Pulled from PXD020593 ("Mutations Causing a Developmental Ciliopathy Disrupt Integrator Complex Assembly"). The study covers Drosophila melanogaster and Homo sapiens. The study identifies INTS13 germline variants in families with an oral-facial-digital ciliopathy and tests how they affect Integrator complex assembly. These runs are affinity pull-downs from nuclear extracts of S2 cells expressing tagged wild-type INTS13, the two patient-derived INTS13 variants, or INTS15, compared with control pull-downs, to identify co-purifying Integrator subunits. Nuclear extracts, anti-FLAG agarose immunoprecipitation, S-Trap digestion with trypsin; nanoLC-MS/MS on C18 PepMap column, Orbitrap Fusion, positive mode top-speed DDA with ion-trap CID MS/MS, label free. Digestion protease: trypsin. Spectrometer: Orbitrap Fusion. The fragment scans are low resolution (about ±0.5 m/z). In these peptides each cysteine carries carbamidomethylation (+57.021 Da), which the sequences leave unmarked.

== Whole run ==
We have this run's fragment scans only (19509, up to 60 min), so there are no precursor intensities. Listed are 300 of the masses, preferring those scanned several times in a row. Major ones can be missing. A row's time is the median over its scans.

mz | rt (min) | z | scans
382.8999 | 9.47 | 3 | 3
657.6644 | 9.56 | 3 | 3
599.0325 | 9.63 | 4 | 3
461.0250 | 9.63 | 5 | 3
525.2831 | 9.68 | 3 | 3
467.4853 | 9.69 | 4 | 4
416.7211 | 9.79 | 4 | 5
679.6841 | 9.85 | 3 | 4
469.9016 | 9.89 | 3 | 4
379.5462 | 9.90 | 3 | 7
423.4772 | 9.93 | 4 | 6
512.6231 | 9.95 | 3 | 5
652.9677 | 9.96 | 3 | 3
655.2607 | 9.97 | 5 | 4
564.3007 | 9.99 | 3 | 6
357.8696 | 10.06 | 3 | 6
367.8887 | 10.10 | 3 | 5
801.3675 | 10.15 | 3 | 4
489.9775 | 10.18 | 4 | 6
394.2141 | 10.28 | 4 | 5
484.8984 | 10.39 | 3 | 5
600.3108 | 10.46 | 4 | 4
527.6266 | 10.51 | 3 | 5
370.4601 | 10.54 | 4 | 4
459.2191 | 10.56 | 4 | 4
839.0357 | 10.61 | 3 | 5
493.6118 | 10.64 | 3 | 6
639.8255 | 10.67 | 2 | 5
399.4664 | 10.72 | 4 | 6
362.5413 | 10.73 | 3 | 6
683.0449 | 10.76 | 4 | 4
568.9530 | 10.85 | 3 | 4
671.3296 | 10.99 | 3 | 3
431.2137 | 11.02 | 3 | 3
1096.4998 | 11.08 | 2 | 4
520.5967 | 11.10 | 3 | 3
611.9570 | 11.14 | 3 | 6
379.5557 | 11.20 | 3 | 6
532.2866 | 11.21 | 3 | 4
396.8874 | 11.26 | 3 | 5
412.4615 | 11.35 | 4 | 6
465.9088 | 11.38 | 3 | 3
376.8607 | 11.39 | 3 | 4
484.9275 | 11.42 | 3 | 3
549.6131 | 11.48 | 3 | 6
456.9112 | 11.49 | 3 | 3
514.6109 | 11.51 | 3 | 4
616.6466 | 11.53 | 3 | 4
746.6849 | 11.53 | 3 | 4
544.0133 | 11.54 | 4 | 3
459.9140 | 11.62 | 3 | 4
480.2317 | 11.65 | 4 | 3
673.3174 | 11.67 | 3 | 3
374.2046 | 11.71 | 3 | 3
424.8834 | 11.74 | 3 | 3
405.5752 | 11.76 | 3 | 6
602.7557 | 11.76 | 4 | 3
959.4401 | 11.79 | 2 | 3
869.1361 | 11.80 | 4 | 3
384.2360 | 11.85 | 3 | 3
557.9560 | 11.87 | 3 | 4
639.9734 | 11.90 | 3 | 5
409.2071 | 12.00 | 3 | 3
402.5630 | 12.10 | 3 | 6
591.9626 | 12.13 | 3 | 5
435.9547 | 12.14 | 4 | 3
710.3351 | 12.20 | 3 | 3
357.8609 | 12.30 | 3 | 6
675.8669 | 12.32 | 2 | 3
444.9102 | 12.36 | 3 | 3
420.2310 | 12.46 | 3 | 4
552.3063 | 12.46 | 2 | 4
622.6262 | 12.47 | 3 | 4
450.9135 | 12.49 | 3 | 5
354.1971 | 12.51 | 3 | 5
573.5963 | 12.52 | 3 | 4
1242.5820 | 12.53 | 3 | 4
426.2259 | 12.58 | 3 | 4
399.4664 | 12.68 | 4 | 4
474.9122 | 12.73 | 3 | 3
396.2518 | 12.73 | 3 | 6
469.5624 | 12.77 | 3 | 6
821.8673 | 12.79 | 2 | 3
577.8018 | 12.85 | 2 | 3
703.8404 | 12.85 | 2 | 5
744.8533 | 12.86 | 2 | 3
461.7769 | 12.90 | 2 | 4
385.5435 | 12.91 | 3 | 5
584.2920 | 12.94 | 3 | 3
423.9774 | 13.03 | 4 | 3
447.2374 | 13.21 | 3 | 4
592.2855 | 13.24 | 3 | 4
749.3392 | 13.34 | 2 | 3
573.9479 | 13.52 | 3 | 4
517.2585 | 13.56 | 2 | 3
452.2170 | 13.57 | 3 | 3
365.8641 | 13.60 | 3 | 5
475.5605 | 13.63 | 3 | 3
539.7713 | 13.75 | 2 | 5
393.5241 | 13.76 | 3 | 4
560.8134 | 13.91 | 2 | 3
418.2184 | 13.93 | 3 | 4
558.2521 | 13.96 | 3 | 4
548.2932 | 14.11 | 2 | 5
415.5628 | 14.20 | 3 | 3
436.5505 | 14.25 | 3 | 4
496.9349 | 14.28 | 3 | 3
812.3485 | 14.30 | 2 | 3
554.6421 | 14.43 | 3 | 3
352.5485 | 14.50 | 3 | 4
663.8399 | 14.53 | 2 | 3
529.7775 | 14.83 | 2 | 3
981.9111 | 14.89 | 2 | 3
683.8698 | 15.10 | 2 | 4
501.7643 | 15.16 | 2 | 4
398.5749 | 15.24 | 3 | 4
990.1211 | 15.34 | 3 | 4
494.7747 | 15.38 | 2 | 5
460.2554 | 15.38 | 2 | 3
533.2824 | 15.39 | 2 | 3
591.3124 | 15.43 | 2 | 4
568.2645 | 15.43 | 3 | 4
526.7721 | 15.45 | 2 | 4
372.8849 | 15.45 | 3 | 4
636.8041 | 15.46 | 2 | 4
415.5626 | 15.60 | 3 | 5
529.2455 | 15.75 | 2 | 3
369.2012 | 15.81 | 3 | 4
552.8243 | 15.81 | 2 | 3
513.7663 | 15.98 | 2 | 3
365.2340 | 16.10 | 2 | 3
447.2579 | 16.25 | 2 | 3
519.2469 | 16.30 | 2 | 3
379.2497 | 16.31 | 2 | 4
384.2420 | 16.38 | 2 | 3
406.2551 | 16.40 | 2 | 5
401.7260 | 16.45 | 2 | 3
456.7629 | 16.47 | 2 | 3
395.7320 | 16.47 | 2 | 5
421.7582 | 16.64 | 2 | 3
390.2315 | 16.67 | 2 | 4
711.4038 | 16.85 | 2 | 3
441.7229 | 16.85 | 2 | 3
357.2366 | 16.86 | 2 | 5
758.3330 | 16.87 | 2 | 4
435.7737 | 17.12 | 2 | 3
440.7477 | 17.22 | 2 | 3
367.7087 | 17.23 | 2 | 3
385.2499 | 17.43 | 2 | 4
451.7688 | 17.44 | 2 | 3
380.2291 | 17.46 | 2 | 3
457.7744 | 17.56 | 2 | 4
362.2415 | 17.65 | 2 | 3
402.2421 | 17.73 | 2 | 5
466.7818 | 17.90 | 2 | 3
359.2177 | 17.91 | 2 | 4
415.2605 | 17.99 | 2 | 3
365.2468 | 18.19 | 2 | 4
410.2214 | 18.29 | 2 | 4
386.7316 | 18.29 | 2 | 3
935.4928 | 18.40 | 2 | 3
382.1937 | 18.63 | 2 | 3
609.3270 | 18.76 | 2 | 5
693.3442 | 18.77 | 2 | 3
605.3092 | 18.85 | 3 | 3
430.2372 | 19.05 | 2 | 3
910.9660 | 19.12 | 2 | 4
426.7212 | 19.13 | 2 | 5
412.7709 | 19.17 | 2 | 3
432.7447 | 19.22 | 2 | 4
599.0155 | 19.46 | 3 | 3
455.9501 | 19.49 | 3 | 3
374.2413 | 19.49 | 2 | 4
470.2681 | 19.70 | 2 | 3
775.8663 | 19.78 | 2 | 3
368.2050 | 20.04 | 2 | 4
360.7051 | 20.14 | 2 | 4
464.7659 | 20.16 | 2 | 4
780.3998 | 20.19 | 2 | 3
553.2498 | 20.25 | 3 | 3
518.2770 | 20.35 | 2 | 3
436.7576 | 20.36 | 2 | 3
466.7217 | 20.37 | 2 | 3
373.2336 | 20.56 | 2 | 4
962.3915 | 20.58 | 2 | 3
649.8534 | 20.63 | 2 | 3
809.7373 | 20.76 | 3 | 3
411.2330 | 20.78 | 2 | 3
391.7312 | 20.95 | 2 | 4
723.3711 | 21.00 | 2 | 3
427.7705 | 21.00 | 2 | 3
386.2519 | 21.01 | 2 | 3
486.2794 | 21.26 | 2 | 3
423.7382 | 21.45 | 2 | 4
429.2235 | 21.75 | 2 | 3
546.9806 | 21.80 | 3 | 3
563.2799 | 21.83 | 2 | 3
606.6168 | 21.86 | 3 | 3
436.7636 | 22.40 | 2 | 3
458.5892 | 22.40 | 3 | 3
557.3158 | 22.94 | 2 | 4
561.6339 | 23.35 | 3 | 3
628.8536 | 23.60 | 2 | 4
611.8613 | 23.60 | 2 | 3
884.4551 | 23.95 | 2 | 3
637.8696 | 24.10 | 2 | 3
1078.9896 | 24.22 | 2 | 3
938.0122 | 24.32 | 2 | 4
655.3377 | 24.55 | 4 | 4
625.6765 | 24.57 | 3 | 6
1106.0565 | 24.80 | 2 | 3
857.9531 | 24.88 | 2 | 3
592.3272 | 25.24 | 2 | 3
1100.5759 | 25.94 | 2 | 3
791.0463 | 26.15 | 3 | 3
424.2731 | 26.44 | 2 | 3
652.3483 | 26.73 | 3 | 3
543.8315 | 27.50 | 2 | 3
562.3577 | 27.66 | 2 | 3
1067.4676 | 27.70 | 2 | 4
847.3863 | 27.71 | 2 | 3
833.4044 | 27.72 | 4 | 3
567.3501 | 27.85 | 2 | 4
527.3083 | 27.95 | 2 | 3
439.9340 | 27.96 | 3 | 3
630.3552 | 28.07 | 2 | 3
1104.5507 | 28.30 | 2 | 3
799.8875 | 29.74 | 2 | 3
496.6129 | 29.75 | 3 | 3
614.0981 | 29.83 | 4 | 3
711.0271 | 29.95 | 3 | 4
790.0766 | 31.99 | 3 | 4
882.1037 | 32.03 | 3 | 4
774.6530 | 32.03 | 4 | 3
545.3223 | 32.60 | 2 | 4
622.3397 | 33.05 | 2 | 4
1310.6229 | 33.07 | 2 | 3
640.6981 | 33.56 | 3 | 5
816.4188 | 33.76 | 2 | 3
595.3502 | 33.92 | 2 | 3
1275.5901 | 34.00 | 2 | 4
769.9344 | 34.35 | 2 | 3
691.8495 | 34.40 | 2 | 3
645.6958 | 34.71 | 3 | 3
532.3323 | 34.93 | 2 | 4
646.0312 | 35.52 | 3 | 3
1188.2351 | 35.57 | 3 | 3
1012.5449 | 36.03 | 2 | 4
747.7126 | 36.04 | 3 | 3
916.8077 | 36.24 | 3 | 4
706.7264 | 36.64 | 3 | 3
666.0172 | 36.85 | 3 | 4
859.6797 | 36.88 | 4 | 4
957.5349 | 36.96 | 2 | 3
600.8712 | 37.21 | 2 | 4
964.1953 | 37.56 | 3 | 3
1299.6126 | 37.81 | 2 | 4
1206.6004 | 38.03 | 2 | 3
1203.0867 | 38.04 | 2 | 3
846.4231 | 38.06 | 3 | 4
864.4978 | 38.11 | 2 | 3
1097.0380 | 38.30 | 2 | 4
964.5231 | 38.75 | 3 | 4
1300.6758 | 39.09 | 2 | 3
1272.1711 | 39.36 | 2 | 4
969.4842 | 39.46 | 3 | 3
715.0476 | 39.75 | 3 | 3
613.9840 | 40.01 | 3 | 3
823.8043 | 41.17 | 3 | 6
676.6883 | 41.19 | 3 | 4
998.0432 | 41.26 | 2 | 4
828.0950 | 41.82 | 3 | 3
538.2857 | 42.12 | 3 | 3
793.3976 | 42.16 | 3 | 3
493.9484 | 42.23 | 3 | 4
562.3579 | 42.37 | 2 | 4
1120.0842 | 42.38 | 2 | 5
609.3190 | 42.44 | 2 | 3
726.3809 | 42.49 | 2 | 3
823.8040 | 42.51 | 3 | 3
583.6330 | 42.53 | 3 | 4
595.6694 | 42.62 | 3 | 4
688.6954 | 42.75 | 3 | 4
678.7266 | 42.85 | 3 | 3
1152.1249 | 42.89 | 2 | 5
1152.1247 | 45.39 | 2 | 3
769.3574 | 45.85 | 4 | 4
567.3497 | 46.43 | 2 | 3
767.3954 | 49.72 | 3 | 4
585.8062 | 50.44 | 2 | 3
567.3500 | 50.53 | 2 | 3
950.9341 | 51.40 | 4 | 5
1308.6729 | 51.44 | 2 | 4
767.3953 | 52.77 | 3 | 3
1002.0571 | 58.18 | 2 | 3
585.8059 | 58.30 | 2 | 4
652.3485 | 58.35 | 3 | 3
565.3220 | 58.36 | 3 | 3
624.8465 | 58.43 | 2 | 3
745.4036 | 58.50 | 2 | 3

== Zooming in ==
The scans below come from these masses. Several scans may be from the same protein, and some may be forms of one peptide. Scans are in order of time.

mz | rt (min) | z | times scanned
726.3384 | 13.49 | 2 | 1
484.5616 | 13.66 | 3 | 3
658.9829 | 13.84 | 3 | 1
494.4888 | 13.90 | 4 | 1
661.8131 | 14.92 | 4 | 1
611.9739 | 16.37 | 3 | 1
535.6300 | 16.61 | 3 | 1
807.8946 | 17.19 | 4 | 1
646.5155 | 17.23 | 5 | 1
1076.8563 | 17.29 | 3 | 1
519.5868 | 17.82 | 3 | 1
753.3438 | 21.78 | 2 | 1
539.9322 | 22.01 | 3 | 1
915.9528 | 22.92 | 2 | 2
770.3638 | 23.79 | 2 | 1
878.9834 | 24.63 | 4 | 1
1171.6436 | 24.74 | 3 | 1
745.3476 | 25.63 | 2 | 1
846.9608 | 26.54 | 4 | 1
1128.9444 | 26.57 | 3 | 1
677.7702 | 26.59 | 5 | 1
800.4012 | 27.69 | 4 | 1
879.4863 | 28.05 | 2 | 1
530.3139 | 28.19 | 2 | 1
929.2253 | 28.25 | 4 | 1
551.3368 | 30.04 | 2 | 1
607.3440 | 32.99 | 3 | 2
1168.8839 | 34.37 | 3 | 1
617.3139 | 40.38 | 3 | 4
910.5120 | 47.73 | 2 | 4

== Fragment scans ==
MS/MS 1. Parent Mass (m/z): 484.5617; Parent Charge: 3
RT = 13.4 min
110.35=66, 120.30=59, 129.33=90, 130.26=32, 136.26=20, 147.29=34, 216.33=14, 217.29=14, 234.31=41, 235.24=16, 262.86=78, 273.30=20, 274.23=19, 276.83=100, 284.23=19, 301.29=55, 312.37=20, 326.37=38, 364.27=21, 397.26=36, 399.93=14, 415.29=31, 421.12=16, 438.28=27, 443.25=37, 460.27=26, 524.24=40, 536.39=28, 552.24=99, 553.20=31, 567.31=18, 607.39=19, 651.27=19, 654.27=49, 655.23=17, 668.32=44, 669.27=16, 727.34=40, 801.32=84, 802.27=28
Labelled peaks:
- y1, 147.29
- y2, 234.31
- y4, 438.28
- y5, 567.31
- y6, 654.27
- y7, 801.32
- b2, 301.29
- b3, 415.29
- b4, 552.24
- b4++, 276.83
- b5, 651.27
- b5++, 326.37
- b6++, 399.93
- b7++, 443.25
- b9++, 536.39
- y2-H2O, 216.33
- y3-NH3, 364.27
- b3-H2O, 397.26
- a2, 273.30
- immonium H, 110.35
- immonium F, 120.30
- immonium Y, 136.26
- b4 13C, 553.20
- y6 13C, 655.23
- y7 13C, 802.27
Best match: HYNHVFSEGFSK
Conf.: 99%
From: Integrator complex subunit 9 (IntS9, Q95TS5, Drosophila melanogaster)

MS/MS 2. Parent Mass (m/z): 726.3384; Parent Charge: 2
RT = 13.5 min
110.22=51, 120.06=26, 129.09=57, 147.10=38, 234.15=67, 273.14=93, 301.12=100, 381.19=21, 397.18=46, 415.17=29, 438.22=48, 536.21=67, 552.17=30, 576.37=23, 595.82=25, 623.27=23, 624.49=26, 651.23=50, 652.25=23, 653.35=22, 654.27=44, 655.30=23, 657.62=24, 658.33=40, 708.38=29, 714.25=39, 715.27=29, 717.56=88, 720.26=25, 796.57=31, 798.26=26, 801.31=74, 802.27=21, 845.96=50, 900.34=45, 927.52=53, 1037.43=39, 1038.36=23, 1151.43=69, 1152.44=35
Same neutral mass as scan 1, in a different charge state and at about the same time. Shared peaks include scan 1's b4, b5, b9++, y1, y2, y4, y6 and y7.
Labelled peaks:
- y1, 147.10
- y2, 234.15
- y3, 381.19
- y4, 438.22
- y6, 654.27
- y7, 801.31
- y8, 900.34
- y9, 1037.43
- y10, 1151.43
- y10++, 576.37
- y11++, 657.62
- b2, 301.12
- b3, 415.17
- b4, 552.17
- b5, 651.23
- b6, 798.26
- b9++, 536.21
- y1-H2O, 129.09
- b3-H2O, 397.18
- a2, 273.14
- a5, 623.27
- p-H2O++, 717.56
- immonium F, 120.06
- b5 13C, 652.25
- y6 13C, 655.30
- y7 13C, 802.27
- y9 13C, 1038.36
- y10 13C, 1152.44
Best match: HYNHVFSEGFSK
Conf.: 99%
From: Integrator complex subunit 9 (IntS9, Q95TS5, Drosophila melanogaster)

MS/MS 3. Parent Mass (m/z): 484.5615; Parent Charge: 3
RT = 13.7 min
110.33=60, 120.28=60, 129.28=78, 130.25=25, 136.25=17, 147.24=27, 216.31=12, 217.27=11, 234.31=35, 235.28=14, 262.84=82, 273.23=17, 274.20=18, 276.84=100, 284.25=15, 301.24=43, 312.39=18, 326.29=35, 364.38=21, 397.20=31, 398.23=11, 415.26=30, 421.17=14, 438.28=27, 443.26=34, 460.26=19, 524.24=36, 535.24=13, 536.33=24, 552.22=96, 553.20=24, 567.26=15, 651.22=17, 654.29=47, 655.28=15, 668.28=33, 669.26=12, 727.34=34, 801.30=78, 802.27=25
Same neutral mass as scan 2, in a different charge state and at about the same time. Recurring here: scan 2's b4, b5, b9++, y1, y2, y4, y6 and y7.
Labelled peaks:
- y1, 147.24
- y2, 234.31
- y4, 438.28
- y5, 567.26
- y6, 654.29
- y7, 801.30
- b2, 301.24
- b3, 415.26
- b4, 552.22
- b4++, 276.84
- b5, 651.22
- b5++, 326.29
- b7++, 443.26
- b9++, 536.33
- y4-NH3, 421.17
- b3-H2O, 397.20
- b4-NH3, 535.24
- a2, 273.23
- immonium H, 110.33
- immonium F, 120.28
- immonium Y, 136.25
- b4 13C, 553.20
- y6 13C, 655.28
- y7 13C, 802.27
Best match: HYNHVFSEGFSK
Conf.: 99%
From: Integrator complex subunit 9 (IntS9, Q95TS5, Drosophila melanogaster)

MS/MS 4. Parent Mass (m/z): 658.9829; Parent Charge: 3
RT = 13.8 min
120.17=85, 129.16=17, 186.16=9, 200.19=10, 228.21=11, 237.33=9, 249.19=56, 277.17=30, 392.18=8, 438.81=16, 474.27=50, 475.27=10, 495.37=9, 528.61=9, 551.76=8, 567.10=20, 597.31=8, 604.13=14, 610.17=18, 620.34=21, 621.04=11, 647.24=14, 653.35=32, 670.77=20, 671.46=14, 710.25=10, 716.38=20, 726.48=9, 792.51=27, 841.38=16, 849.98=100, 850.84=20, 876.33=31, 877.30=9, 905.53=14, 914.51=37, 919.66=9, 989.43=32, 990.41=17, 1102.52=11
Labelled peaks:
- y4, 474.27
- y7, 716.38
- y8, 876.33
- y8++, 438.81
- y9, 989.43
- y9++, 495.37
- y10, 1102.52
- y10++, 551.76
- y11++, 620.34
- y12++, 670.77
- y14++, 792.51
- y15++, 849.98
- y15+++, 567.10
- y16++, 914.51
- y16+++, 610.17
- b2, 277.17
- b3, 392.18
- y13-H2O++, 726.48
- y16-H2O++, 905.53
- a2, 249.19
- p-H2O+++, 653.35
- immonium F, 120.17
- y4 13C, 475.27
- y8 13C, 877.30
- y9 13C, 990.41
Best match: FEDNETHIICGGKPTTR
Conf.: 99%
From: Integrator complex subunit 9 (IntS9, Q95TS5, Drosophila melanogaster)

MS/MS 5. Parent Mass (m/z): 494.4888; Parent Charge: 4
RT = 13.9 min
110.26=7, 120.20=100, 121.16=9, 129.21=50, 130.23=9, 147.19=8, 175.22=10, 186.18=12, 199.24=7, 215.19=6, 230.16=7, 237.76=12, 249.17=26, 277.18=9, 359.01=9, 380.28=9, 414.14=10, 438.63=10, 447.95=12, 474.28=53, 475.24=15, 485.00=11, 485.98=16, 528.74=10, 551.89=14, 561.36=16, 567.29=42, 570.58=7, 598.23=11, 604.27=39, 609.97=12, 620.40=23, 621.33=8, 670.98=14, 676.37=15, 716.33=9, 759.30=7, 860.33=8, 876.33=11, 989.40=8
Same neutral mass as scan 4, in a different charge state and at about the same time. Recurring here: scan 4's y7, y8, y8++, y9, y10++, y11++, y12++ and y16+++.
Labelled peaks:
- y1, 175.22
- y4, 474.28
- y4++, 237.76
- y7, 716.33
- y7++, 359.01
- y8, 876.33
- y8++, 438.63
- y9, 989.40
- y10++, 551.89
- y11++, 620.40
- y11+++, 414.14
- y12++, 670.98
- y12+++, 447.95
- y14+++, 528.74
- y16+++, 609.97
- b2, 277.18
- a2, 249.17
- y15+++ or b15+++, 567.29
- immonium H, 110.26
- immonium F, 120.20
- y4 13C, 475.24
Best match: FEDNETHIICGGKPTTR
Conf.: 99%
From: Integrator complex subunit 9 (IntS9, Q95TS5, Drosophila melanogaster)

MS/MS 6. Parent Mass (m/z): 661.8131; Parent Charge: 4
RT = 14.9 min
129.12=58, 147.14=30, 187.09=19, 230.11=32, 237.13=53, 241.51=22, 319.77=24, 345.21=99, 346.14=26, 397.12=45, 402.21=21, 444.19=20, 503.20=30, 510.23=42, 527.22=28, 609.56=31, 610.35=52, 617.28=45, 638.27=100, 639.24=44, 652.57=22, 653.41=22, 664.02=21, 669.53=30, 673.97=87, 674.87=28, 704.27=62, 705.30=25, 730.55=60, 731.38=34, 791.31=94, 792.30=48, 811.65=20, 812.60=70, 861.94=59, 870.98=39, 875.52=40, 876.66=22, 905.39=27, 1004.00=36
Labelled peaks:
- y1, 147.14
- y3, 345.21
- y5, 503.20
- y6, 617.28
- y7, 704.27
- y8, 791.31
- y17++, 875.52
- y19++, 1004.00
- b2, 237.13
- b3, 397.12
- b4, 510.23
- b5, 638.27
- b5++, 319.77
- b15++, 870.98
- y1-H2O, 129.12
- b14-H2O++ or b14-NH3++, 811.65
- b5 13C, 639.24
- y7 13C, 705.30
- y8 13C, 792.30
Best match: VHCIQPCADSVKDETISSNSAPTK
Conf.: 99%
From: Integrator complex subunit 9 (IntS9, Q95TS5, Drosophila melanogaster)

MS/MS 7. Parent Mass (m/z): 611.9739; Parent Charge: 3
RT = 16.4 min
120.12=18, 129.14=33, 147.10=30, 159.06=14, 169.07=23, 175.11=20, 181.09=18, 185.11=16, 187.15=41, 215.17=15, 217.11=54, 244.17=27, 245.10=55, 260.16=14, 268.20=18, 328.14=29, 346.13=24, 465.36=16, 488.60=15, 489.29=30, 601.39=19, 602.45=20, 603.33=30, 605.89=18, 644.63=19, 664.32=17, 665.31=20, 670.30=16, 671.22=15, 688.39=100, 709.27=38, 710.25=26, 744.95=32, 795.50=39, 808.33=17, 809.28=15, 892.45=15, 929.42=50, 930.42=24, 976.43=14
Labelled peaks:
- y1, 147.10
- y2, 260.16
- y5, 603.33
- y8, 929.42
- y8++, 465.36
- y11++, 601.39
- y13++, 688.39
- y14++, 744.95
- y15++, 795.50
- b2, 245.10
- b3, 346.13
- y1-H2O, 129.14
- b3-H2O, 328.14
- a2, 217.11
- y8 13C, 930.42
Best match: DETISSNSAPTKEDVLK
Conf.: 99%
From: Integrator complex subunit 9 (IntS9, Q95TS5, Drosophila melanogaster)

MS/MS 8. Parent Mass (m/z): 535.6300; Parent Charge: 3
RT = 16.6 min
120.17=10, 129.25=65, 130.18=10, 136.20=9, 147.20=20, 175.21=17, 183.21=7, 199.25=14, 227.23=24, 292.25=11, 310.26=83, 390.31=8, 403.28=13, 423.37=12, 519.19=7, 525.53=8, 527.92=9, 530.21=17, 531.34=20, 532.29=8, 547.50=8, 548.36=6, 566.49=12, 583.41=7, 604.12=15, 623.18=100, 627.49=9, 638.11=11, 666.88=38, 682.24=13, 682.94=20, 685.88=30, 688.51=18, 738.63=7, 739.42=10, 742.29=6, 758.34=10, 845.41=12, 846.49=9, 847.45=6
Labelled peaks:
- y1, 175.21
- y3, 403.28
- y4, 531.34
- y6, 758.34
- y7, 845.41
- y9++, 525.53
- y12++, 682.24
- y5-NH3, 627.49
- b7-H2O, 742.29
- y7++ or b4-H2O, 423.37
- immonium F, 120.17
- y4 13C, 532.29
- y7 13C, 846.49
Best match: KLAQDGFSNIKLDR
Conf.: 99%
From: Integrator complex subunit 9 (IntS9, Q95TS5, Drosophila melanogaster)

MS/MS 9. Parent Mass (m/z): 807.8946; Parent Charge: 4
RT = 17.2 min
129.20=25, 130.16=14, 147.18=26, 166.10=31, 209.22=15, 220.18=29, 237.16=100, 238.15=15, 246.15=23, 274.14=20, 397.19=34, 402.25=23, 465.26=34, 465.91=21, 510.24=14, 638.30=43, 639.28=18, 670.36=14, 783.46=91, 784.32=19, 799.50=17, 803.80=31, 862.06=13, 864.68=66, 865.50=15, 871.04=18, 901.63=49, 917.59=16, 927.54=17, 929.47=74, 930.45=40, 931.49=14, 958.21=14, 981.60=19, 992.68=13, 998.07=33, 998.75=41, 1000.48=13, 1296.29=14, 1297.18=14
Against scan 6, this peptide measures about 584.33 Da heavier. Shared peaks include scan 6's b2, b3, b4, b5, b15++ and y1. Shifted by that mass, divided by the ion's charge: that scan's y3 to 929.47 (y8 here), y19++ to 1296.29 (y24++ here).
Labelled peaks:
- y1, 147.18
- y8, 929.47
- y8++, 465.26
- y9, 1000.48
- y17++, 917.59
- y18++, 981.60
- y24++, 1296.29
- y24+++, 864.68
- y27+++, 998.07
- b2, 237.16
- b3, 397.19
- b4, 510.24
- b5, 638.30
- b15++, 871.04
- b16++, 927.54
- y1-H2O, 129.20
- b2-NH3, 220.18
- b15-H2O++, 862.06
- a2, 209.22
- p-H2O++++, 803.80
- b5 13C, 639.28
- y8 13C, 930.45
Best match: VHCIQPCADSVKDETISSNSAPTKEDVLK
Conf.: 90%
From: Integrator complex subunit 9 (IntS9, Q95TS5, Drosophila melanogaster)

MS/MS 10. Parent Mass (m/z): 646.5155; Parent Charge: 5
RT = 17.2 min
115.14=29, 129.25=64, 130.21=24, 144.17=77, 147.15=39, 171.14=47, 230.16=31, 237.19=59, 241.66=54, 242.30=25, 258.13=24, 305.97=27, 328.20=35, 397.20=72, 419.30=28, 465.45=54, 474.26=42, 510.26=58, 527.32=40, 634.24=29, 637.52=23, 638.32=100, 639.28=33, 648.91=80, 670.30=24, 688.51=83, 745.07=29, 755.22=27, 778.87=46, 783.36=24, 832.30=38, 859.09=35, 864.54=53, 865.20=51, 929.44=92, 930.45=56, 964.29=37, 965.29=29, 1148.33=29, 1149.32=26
Same neutral mass as scan 9, in a different charge state and at about the same time. Shared peaks include that scan's b2, b3, b4, b5, y1, y8, y8++ and y24+++.
Labelled peaks:
- y1, 147.15
- y4, 474.26
- y8, 929.44
- y8++, 465.45
- y13++, 688.51
- y14++, 745.07
- y21+++, 755.22
- y22+++, 778.87
- y24+++, 864.54
- b2, 237.19
- b3, 397.20
- b4, 510.26
- b5, 638.32
- b11++, 634.24
- y23+++ or y7, 832.30
- b5 13C, 639.28
- y8 13C, 930.45
Best match: VHCIQPCADSVKDETISSNSAPTKEDVLK
Conf.: 99%
From: Integrator complex subunit 9 (IntS9, Q95TS5, Drosophila melanogaster)

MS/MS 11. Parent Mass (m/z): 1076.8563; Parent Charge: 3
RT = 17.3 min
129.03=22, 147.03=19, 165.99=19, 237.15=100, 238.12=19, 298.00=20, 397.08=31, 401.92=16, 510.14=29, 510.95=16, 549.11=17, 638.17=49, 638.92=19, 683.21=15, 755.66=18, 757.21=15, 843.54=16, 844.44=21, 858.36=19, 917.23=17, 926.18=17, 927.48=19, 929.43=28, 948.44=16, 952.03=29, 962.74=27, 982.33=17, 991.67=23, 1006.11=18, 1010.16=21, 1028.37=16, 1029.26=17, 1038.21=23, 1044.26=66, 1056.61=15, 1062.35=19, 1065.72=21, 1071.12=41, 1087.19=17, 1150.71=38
The same neutral mass as scan 9, in a different charge state and at about the same time. The peaks in common include that scan's b2, b3, b4, b5, b16++, y1, y8 and y17++.
Labelled peaks:
- y1, 147.03
- y8, 929.43
- y17++, 917.23
- y28+++, 1044.26
- b2, 237.15
- b3, 397.08
- b4, 510.14
- b5, 638.17
- b16++, 927.48
- b21++, 1150.71
- b28+++, 1028.37
- y1-H2O, 129.03
- b19-H2O++, 1062.35
- p-H2O+++, 1071.12
Best match: VHCIQPCADSVKDETISSNSAPTKEDVLK
Conf.: 90%
From: Integrator complex subunit 9 (IntS9, Q95TS5, Drosophila melanogaster)

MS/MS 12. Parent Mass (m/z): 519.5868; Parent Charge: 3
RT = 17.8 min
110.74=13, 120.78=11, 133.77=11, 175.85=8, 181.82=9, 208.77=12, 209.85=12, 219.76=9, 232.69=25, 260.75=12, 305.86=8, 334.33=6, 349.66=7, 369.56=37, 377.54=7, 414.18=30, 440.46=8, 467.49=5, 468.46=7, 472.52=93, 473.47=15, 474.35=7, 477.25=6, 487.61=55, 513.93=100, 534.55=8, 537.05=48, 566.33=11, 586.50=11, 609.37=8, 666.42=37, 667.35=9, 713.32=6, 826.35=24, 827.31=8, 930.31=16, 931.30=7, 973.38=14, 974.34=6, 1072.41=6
Labelled peaks:
- y4, 472.52
- y5, 609.37
- y7, 826.35
- y7++, 414.18
- y8, 973.38
- y8++, 487.61
- y9, 1072.41
- y9++, 537.05
- y10++, 586.50
- y12+++, 477.25
- b5-H2O, 566.33
- b6-H2O, 713.32
- b9-H2O++, 534.55
- y6 or y11++, 666.42
- p-H2O+++, 513.93
- y4 13C, 473.47
- y7 13C, 827.31
- y8 13C, 974.34
Best match: QPCVVFCGHPSLR
Conf.: 99%
From: Integrator complex subunit 9 (IntS9, Q95TS5, Drosophila melanogaster)

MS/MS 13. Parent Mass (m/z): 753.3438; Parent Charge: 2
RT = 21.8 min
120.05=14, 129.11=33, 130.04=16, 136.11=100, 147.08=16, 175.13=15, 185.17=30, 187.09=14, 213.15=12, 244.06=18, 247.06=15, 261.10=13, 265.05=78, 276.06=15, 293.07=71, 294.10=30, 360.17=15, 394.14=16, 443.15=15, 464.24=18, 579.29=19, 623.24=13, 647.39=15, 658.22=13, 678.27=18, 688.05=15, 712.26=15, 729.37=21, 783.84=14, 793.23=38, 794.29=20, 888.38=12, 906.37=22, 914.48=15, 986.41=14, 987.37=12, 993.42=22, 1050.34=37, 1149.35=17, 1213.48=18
Labelled peaks:
- y1, 147.08
- y2, 294.10
- y4, 464.24
- y5, 579.29
- y6, 678.27
- y7, 793.23
- y8, 906.37
- y9, 993.42
- y10, 1050.34
- y11, 1213.48
- b2, 293.07
- y1-H2O, 129.11
- y2-H2O, 276.06
- y8-H2O, 888.38
- a2, 265.05
- y7 13C, 794.29
Best match: YEYGSIDVDAVM(+15.99)K
Conf.: 99%
From: Integrator complex subunit 9 (IntS9, Q95TS5, Drosophila melanogaster)

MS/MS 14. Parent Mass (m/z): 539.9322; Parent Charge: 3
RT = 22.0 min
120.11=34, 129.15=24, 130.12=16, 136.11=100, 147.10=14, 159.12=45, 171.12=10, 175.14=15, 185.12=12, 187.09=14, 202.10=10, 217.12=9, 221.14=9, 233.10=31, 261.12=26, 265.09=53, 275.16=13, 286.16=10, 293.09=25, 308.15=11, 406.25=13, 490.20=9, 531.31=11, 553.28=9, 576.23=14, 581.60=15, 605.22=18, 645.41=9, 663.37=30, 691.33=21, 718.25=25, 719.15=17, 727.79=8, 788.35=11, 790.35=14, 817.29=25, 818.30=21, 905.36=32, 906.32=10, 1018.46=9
Relative to scan 13, this peptide measures about 112.10 Da heavier. Shared peaks include scan 13's b2 and y1. Shifted by that mass: that scan's y2 to 406.25 (y3 here), y4 to 576.23 (y5 here), y5 to 691.33 (y6 here), y6 to 790.35 (y7 here), y7 to 905.36 (y8 here).
Labelled peaks:
- y1, 147.10
- y2, 275.16
- y3, 406.25
- y5, 576.23
- y6, 691.33
- y7, 790.35
- y8, 905.36
- y9, 1018.46
- y10++, 553.28
- b2, 293.09
- a2, 265.09
- y12++ or b12-H2O++, 663.37
- immonium Y, 136.11
- y8 13C, 906.32
Best match: YEYGSIDVDAVMKK
Conf.: 99%
From: Integrator complex subunit 9 (IntS9, Q95TS5, Drosophila melanogaster)

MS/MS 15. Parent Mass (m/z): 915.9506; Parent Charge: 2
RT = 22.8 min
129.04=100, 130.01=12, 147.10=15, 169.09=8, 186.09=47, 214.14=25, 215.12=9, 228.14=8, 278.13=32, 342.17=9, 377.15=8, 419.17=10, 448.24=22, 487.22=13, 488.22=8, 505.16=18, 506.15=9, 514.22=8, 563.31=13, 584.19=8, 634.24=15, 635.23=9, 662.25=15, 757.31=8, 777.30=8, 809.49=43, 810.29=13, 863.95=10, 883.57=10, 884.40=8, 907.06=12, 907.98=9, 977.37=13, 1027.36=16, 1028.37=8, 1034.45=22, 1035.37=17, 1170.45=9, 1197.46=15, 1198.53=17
Labelled peaks:
- y1, 147.10
- y2, 278.13
- y3, 377.15
- y4, 448.24
- y5, 563.31
- y6, 662.25
- y7, 777.30
- y9, 977.37
- y10, 1034.45
- y11, 1197.46
- y14++, 809.49
- b2, 214.14
- b3, 342.17
- b4, 505.16
- b5, 634.24
- y1-H2O, 129.04
- b4-H2O, 487.22
- a2, 186.09
- p-H2O++, 907.06
- y10 13C, 1035.37
Best match: NVKYEYGSIDVDAVMK
Conf.: 99%
From: Integrator complex subunit 9 (IntS9, Q95TS5, Drosophila melanogaster)

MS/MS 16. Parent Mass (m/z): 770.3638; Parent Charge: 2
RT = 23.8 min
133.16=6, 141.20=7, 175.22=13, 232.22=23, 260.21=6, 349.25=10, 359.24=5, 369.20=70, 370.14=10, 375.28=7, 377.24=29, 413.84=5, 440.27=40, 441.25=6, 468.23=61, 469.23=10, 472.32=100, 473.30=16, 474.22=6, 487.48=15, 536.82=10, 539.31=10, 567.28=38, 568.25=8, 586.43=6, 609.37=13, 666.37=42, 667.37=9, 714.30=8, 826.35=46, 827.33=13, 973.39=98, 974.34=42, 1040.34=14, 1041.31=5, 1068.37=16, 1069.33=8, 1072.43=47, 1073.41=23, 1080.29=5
Relative to scan 12, this peptide measures about 17.03 Da lighter. The peaks in common include scan 12's y5, y7, y7++, y8, y8++, y9, y9++ and y10++.
Labelled peaks:
- y1, 175.22
- y3, 375.28
- y4, 472.32
- y5, 609.37
- y6, 666.37
- y7, 826.35
- y7++, 413.84
- y8, 973.39
- y8++, 487.48
- y9, 1072.43
- y9++, 536.82
- y10++, 586.43
- b3, 369.20
- b4, 468.23
- b5, 567.28
- b6, 714.30
- b9, 1068.37
- a4, 440.27
- a5, 539.31
- b3 13C, 370.14
- b4 13C, 469.23
- y4 13C, 473.30
- b5 13C, 568.25
- y6 13C, 667.37
- y7 13C, 827.33
- y8 13C, 974.34
- b9 13C, 1069.33
- y9 13C, 1073.41
Best match: (-17.03)-QPCVVFCGHPSLR
Conf.: 99%
From: Integrator complex subunit 9 (IntS9, Q95TS5, Drosophila melanogaster)

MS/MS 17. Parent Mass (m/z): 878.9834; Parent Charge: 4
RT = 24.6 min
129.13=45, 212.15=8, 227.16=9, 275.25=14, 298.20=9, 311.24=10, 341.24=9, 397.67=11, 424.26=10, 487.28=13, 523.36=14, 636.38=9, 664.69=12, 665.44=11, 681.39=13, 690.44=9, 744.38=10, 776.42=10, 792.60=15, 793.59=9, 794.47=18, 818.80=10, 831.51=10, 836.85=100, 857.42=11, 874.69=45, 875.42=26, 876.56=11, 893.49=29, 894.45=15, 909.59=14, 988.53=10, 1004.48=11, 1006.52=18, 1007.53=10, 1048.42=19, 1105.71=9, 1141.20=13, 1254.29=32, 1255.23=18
Labelled peaks:
- y2, 275.25
- y4, 487.28
- y6, 744.38
- y7, 857.42
- y8, 1004.48
- y14++, 792.60
- y16++, 909.59
- y19++, 1105.71
- y20++, 1141.20
- y22++, 1254.29
- y22+++, 836.85
- b6, 681.39
- b6++, 341.24
- b7, 794.47
- b7++, 397.67
- b8, 893.49
- b9, 1006.52
- y1-H2O, 129.13
- b7-H2O, 776.42
- b8-H2O, 875.42
- b9-H2O, 988.53
- y28+++ or b19-H2O++, 1048.42
- p-H2O++++, 874.69
- b8-H2O 13C, 876.56
- b8 13C, 894.45
- b9 13C, 1007.53
Best match: ELKPNVLVIPEAYTKPHPSAPNLFIEQPDKK
Conf.: 99%
From: Integrator complex subunit 9 (IntS9, Q95TS5, Drosophila melanogaster)

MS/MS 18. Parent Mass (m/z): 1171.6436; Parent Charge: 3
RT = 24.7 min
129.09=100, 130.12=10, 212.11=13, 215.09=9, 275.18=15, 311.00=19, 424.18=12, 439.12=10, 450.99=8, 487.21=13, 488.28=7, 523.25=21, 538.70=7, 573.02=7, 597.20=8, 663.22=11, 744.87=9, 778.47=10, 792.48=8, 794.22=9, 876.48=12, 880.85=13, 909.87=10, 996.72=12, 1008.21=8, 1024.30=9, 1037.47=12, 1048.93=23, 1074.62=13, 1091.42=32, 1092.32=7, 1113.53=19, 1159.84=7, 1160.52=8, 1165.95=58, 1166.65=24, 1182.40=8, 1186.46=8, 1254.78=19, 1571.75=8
The same neutral mass as scan 17, in a different charge state and at about the same time. The peaks in common include scan 17's b7, y2, y4, y14++ and y16++.
Labelled peaks:
- y2, 275.18
- y4, 487.21
- y14++, 792.48
- y16++, 909.87
- y18++, 1024.30
- y28++, 1571.75
- y29+++, 1091.42
- b7, 794.22
- y1-H2O, 129.09
- y5-H2O, 597.20
- b6-H2O, 663.22
- b8-NH3, 876.48
- a2, 215.09
- p-H2O+++, 1165.95
Best match: ELKPNVLVIPEAYTKPHPSAPNLFIEQPDKK
Conf.: 90%
From: Integrator complex subunit 9 (IntS9, Q95TS5, Drosophila melanogaster)

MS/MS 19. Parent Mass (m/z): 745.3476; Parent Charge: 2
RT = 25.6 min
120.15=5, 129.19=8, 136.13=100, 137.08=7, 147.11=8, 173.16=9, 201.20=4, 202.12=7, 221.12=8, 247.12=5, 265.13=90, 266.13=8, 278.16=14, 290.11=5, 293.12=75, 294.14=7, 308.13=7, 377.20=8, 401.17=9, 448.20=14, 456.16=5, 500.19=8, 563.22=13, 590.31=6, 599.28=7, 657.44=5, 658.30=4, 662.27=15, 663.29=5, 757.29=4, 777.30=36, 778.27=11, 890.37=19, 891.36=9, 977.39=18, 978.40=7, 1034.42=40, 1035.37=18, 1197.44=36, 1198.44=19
Relative to scan 13, this peptide measures about 15.99 Da lighter. The peaks in common include that scan's b2 and y1. Shifted by that mass: that scan's y2 to 278.16, y4 to 448.20, y5 to 563.22, y6 to 662.27, y7 to 777.30.
Labelled peaks:
- y1, 147.11
- y2, 278.16
- y3, 377.20
- y4, 448.20
- y5, 563.22
- y6, 662.27
- y7, 777.30
- y8, 890.37
- y9, 977.39
- y10, 1034.42
- y11, 1197.44
- y11++, 599.28
- b2, 293.12
- b3, 456.16
- y11-H2O++, 590.31
- a2, 265.13
- y6 13C, 663.29
- y7 13C, 778.27
- y8 13C, 891.36
- y9 13C, 978.40
- y10 13C, 1035.37
- y11 13C, 1198.44
Best match: YEYGSIDVDAVMK
Conf.: 99%
From: Integrator complex subunit 9 (IntS9, Q95TS5, Drosophila melanogaster)

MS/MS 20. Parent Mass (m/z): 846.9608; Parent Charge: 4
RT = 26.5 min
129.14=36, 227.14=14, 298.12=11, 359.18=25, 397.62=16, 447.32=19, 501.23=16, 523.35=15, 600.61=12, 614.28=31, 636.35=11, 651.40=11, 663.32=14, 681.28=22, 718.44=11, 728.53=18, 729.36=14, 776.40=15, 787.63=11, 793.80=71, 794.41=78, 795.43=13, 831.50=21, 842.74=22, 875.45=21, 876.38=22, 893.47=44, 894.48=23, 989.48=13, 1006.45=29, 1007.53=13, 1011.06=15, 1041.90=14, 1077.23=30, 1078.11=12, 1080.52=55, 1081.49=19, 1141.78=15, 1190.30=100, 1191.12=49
Compared with scan 17, this peptide measures about 128.09 Da lighter. The peaks in common include scan 17's b6, b7, b7++, b8 and b9. Moved by the same mass, divided by the ion's charge: scan 17's y4 to 359.18 (y3 here), y7 to 729.36 (y6 here), y8 to 876.38 (y7 here), y14++ to 728.53 (y13++ here), y20++ to 1077.23 (y19++ here).
Labelled peaks:
- y3, 359.18
- y6, 729.36
- y7, 876.38
- y8, 989.48
- y11++, 636.35
- y13++, 728.53
- y19++, 1077.23
- y19+++, 718.44
- y21++, 1190.30
- y21+++, 793.80
- b6, 681.28
- b7, 794.41
- b7++, 397.62
- b8, 893.47
- b8++, 447.32
- b9, 1006.45
- b29+++, 1080.52
- y1-H2O, 129.14
- b6-H2O, 663.32
- b7-H2O, 776.40
- b8-H2O, 875.45
- y18++ or b28+++, 1041.90
- b21++ or y20++, 1141.78
- p-H2O++++, 842.74
- b7 13C, 795.43
- b8 13C, 894.48
- b9 13C, 1007.53
Best match: ELKPNVLVIPEAYTKPHPSAPNLFIEQPDK
Conf.: 99%
From: Integrator complex subunit 9 (IntS9, Q95TS5, Drosophila melanogaster)

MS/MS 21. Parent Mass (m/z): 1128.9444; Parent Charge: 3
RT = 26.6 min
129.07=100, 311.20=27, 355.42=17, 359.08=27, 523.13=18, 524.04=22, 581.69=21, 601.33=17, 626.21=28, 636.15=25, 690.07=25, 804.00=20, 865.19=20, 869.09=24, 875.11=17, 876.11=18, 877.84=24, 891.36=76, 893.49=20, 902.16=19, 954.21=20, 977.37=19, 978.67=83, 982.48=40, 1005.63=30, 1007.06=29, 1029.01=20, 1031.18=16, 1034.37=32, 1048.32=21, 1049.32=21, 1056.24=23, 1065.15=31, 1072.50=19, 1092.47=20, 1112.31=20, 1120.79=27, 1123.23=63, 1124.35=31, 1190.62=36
Labelled peaks:
- y3, 359.08
- y24+++, 902.16
- b8, 893.49
- y1-H2O, 129.07
- a9, 978.67
- p-H2O+++, 1123.23
Best match: ELKPNVLVIPEAYTKPHPSAPNLFIEQPDK
Conf.: 60%
From: Integrator complex subunit 9 (IntS9, Q95TS5, Drosophila melanogaster), if the peptide is right

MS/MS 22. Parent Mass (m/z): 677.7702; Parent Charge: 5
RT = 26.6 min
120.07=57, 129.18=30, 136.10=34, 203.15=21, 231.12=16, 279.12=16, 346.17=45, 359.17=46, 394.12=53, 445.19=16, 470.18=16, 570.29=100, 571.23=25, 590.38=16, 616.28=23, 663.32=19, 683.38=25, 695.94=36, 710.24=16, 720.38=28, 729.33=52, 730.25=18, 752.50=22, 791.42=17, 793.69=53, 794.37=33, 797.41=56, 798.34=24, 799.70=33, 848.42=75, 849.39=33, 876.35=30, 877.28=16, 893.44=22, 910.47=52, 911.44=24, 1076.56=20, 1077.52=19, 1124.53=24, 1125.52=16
Same neutral mass as scan 20, in a different charge state and at about the same time. Recurring here: scan 20's b7, b8, y3, y6 and y7.
Labelled peaks:
- y3, 359.17
- y5, 616.28
- y6, 729.33
- y7, 876.35
- y14++, 797.41
- b7, 794.37
- b8, 893.44
- b15++, 848.42
- b22+++, 799.70
- y4-NH3, 470.18
- b6-H2O, 663.32
- immonium F, 120.07
- immonium Y, 136.10
- y6 13C, 730.25
- y7 13C, 877.28
Best match: ELKPNVLVIPEAYTKPHPSAPNLFIEQPDK
Conf.: 90%
From: Integrator complex subunit 9 (IntS9, Q95TS5, Drosophila melanogaster)

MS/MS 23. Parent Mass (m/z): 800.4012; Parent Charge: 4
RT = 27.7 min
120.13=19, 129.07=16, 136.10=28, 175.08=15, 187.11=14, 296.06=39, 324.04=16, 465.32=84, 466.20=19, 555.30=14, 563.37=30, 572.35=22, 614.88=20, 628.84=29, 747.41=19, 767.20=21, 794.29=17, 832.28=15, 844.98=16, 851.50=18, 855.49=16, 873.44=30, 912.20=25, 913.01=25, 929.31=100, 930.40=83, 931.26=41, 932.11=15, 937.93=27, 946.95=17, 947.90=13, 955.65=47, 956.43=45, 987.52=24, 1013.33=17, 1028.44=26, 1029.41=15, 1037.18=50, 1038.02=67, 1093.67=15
Labelled peaks:
- y1, 175.08
- y14++, 844.98
- y15++, 873.44
- y17++, 987.52
- y18++, 1037.18
- y19++, 1093.67
- b11, 1013.33
Best match: LPGGSSSSQPDIVLDGPLVALQHCSIEHER
Conf.: 90%
From: SD04054p (neb, Q960F4, Drosophila melanogaster)

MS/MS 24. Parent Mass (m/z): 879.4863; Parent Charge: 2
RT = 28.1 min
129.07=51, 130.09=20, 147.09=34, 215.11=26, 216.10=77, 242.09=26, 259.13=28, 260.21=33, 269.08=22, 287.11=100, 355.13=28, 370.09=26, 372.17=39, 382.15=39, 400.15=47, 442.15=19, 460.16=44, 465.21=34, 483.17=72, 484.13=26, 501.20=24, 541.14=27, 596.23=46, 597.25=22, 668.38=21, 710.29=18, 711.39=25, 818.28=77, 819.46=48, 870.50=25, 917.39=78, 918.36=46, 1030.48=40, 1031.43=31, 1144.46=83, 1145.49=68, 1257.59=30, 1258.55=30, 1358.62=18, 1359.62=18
Labelled peaks:
- y1, 147.09
- y2, 260.21
- y4, 460.16
- y7, 818.28
- y8, 917.39
- y9, 1030.48
- y10, 1144.46
- y11, 1257.59
- y12, 1358.62
- b3, 216.10
- b4, 287.11
- b5, 400.15
- b6, 501.20
- y1-H2O, 129.07
- y2-H2O, 242.09
- y4-H2O, 442.15
- b4-H2O, 269.08
- b5-H2O, 382.15
- b6-H2O, 483.17
- b7-H2O, 596.23
- b8-H2O, 710.29
- b8-NH3, 711.39
- a4, 259.13
- a5, 372.17
- p-H2O++, 870.50
- b6-H2O 13C, 484.13
- b7-H2O 13C, 597.25
- y7 13C, 819.46
- y8 13C, 918.36
- y9 13C, 1031.43
- y10 13C, 1145.49
- y11 13C, 1258.55
- y12 13C, 1359.62
Best match: TGGALTLNLVNEDTVIK
Conf.: 99%
From: Integrator complex subunit 9 (IntS9, Q95TS5, Drosophila melanogaster)

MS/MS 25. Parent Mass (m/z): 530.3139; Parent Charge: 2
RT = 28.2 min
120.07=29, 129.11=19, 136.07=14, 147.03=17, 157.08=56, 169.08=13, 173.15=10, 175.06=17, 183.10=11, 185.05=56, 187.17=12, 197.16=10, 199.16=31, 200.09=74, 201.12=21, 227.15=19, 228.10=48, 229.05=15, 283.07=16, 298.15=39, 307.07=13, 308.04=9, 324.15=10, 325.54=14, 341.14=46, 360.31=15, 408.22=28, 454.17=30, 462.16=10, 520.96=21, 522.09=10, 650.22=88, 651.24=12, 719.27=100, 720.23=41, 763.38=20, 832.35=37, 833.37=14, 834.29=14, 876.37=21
Labelled peaks:
- y1, 147.03
- y4, 408.22
- y7, 719.27
- y7++, 360.31
- y8, 832.35
- b2, 228.10
- b3, 341.14
- y1-H2O, 129.11
- b3-NH3, 324.15
- a2, 200.09
- immonium F, 120.07
- y7 13C, 720.23
- y8 13C, 833.37
Best match: NLLPTIFGGK
Conf.: 99%
From: Protein immune deficiency (imd, Q7K4Z4, Drosophila melanogaster)

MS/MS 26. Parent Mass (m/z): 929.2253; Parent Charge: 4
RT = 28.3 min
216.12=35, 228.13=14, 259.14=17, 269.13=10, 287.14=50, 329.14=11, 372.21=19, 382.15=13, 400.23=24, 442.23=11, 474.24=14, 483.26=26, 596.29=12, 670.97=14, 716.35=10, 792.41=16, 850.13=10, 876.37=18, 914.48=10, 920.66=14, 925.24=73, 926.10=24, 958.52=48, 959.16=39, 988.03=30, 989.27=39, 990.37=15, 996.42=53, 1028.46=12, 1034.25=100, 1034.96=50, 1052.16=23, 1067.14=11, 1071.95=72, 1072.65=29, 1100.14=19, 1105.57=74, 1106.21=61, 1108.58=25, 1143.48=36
Compared with scan 4, the neutral mass is about 1738.95 Da heavier. Recurring here: that scan's y4, y7, y8, y12++, y14++, y15++ and y16++.
Labelled peaks:
- y4, 474.24
- y7, 716.35
- y8, 876.37
- y12++, 670.97
- y14++, 792.41
- y15++, 850.13
- y16++, 914.48
- y17++, 988.03
- y18++, 1052.16
- y19++, 1108.58
- y25+++, 958.52
- y26+++, 996.42
- y27+++, 1034.25
- y28+++, 1071.95
- y29+++, 1105.57
- y30+++, 1143.48
- b3, 216.12
- b4, 287.14
- b5, 400.23
- b4-H2O, 269.13
- b5-H2O, 382.15
- b6-H2O, 483.26
- b7-H2O, 596.29
- a5, 372.21
- y2-NH3 or a4, 259.14
Best match: TGGALTLNLVNEDTVIKFEDNETHIICGGKPTTR
Conf.: 99%
From: Integrator complex subunit 9 (IntS9, Q95TS5, Drosophila melanogaster)

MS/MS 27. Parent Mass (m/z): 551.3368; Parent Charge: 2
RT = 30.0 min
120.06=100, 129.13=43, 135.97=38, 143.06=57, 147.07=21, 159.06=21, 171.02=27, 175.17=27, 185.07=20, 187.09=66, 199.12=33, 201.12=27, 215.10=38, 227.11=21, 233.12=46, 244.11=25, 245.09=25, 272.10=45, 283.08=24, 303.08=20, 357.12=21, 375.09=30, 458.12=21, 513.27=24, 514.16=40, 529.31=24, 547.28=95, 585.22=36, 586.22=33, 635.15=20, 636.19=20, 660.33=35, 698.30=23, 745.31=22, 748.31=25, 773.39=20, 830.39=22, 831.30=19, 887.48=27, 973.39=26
Labelled peaks:
- y1, 147.07
- y3, 303.08
- y5, 547.28
- y6, 660.33
- y7, 773.39
- y8, 830.39
- b2, 171.02
- b3, 272.10
- y1-H2O, 129.13
- a2, 143.06
- a3, 244.11
- immonium F, 120.06
Best match: GITGLIPFVGK
Conf.: 99%
From: Exonuclease 1 (tos, Q24558, Drosophila melanogaster)

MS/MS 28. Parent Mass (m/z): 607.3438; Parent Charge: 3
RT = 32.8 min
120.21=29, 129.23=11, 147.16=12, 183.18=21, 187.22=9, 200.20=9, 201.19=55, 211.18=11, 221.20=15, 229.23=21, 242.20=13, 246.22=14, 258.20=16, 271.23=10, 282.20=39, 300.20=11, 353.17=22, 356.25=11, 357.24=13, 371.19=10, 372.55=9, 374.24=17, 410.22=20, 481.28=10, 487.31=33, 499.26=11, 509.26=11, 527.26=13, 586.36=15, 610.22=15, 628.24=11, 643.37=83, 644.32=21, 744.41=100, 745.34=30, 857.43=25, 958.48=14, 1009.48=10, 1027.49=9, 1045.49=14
Labelled peaks:
- y1, 147.16
- y2, 246.22
- y3, 374.24
- y4, 487.31
- y5, 586.36
- y6, 643.37
- y7, 744.41
- y8, 857.43
- y9, 958.48
- y10, 1045.49
- b3, 300.20
- b4, 371.19
- b6, 527.26
- b7, 628.24
- y3-H2O, 356.25
- y3-NH3, 357.24
- b2-H2O, 211.18
- b3-H2O, 282.20
- b4-H2O, 353.17
- b5-H2O, 410.22
- b6-H2O, 509.26
- b7-H2O, 610.22
- a2, 201.19
- a6, 499.26
- y6 13C, 644.32
- y7 13C, 745.34
Best match: EVAAGVTFSTLTGVLQVK
Conf.: 99%
From: Integrator complex subunit 9 (IntS9, Q95TS5, Drosophila melanogaster)

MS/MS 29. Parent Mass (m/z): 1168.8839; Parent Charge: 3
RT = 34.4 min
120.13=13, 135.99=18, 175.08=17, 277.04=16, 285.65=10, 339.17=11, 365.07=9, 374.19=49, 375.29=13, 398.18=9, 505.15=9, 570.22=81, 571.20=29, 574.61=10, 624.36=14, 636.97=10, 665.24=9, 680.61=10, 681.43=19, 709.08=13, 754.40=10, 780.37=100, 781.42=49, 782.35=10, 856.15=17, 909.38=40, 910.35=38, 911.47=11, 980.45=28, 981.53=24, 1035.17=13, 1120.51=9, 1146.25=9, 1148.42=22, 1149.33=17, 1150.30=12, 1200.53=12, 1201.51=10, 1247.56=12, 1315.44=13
Labelled peaks: no ion series assigned
Best match: none found

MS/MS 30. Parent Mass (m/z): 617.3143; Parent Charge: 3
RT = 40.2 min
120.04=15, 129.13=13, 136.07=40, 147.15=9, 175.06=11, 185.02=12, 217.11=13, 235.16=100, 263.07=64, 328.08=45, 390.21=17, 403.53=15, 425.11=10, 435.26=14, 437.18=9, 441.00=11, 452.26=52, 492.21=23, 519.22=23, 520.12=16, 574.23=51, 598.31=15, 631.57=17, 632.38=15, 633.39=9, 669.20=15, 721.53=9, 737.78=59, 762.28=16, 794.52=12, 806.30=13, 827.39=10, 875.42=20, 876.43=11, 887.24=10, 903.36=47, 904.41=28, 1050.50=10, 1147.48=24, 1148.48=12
Labelled peaks:
- y1, 175.06
- y4, 598.31
- y5, 669.20
- y6, 806.30
- y6++, 403.53
- y7, 903.36
- y7++, 452.26
- y8, 1050.50
- y9, 1147.48
- y9++, 574.23
- y10++, 631.57
- y12++, 737.78
- y12+++, 492.21
- y13++, 794.52
- b2, 263.07
- a2, 235.16
- immonium F, 120.04
- immonium Y, 136.07
- y7 13C, 904.41
- y9 13C, 1148.48
Best match: VYLPDDPFPHAFYLR
Conf.: 99%
From: Integrator complex subunit 9 (IntS9, Q95TS5, Drosophila melanogaster)

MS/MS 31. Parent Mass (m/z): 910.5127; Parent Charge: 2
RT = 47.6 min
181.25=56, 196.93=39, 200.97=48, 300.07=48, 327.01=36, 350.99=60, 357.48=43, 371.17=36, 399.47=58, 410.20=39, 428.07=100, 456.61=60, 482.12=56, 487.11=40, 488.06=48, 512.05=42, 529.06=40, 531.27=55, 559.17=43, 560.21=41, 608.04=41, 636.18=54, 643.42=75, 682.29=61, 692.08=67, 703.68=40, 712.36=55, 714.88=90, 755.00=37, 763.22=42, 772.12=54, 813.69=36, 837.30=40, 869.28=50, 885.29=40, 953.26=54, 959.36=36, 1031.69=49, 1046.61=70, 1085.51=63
Same neutral mass as scan 28, in a different charge state, but 15 min later. The peaks in common include that scan's b3, b4, y4 and y6.
Labelled peaks:
- y4, 487.11
- y6, 643.42
- b3, 300.07
- b4, 371.17
- b5, 428.07
- b5-H2O, 410.20
- a2, 200.97
Best match: EVAAGVTFSTLTGVLQVK
Conf.: 90%
From: Integrator complex subunit 9 (IntS9, Q95TS5, Drosophila melanogaster)

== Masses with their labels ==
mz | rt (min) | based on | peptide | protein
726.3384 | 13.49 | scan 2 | HYNHVFSEGFSK | IntS9
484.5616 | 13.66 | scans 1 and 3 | HYNHVFSEGFSK | IntS9
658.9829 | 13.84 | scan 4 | FEDNETHIICGGKPTTR | IntS9
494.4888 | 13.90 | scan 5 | FEDNETHIICGGKPTTR | IntS9
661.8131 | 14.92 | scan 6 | VHCIQPCADSVKDETISSNSAPTK | IntS9
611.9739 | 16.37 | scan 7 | DETISSNSAPTKEDVLK | IntS9
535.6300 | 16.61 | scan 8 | KLAQDGFSNIKLDR | IntS9
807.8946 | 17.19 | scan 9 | VHCIQPCADSVKDETISSNSAPTKEDVLK | IntS9
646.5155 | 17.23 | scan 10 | VHCIQPCADSVKDETISSNSAPTKEDVLK | IntS9
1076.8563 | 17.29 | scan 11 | VHCIQPCADSVKDETISSNSAPTKEDVLK | IntS9
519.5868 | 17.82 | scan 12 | QPCVVFCGHPSLR | IntS9
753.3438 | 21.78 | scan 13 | YEYGSIDVDAVM(+15.99)K | IntS9
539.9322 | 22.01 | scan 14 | YEYGSIDVDAVMKK | IntS9
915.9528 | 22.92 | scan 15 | NVKYEYGSIDVDAVMK | IntS9
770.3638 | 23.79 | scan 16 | (-17.03)-QPCVVFCGHPSLR | IntS9
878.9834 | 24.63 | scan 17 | ELKPNVLVIPEAYTKPHPSAPNLFIEQPDKK | IntS9
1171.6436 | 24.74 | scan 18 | ELKPNVLVIPEAYTKPHPSAPNLFIEQPDKK | IntS9
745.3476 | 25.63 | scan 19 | YEYGSIDVDAVMK | IntS9
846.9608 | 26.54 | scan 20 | ELKPNVLVIPEAYTKPHPSAPNLFIEQPDK | IntS9
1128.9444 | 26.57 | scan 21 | ELKPNVLVIPEAYTKPHPSAPNLFIEQPDK (uncertain) | IntS9, if the peptide is right
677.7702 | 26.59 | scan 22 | ELKPNVLVIPEAYTKPHPSAPNLFIEQPDK | IntS9
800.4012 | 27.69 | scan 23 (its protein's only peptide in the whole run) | LPGGSSSSQPDIVLDGPLVALQHCSIEHER | neb (rests on one peptide)
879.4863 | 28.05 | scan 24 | TGGALTLNLVNEDTVIK | IntS9
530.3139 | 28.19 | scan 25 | NLLPTIFGGK | imd
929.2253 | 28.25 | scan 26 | TGGALTLNLVNEDTVIKFEDNETHIICGGKPTTR | IntS9
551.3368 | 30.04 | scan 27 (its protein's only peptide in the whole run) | GITGLIPFVGK | tos (rests on one peptide)
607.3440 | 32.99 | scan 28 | EVAAGVTFSTLTGVLQVK | IntS9
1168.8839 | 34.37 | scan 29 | unknown | -
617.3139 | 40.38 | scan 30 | VYLPDDPFPHAFYLR | IntS9
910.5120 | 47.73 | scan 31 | EVAAGVTFSTLTGVLQVK | IntS9

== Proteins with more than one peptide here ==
- Scans 1, 2, 3, 4, 5, 6, 7, 8, 9, 10, 11, 12, 13, 14, 15, 16, 17, 18, 19, 20, 22, 24, 26, 28, 30 and 31: 16 peptides of Integrator complex subunit 9 (IntS9, Q95TS5, Drosophila melanogaster). These scans cover residues 354-368, 374-385, 389-401, 463-493, 528-545 and 548-640 of its 654 residues. Scan 21 may belong here too.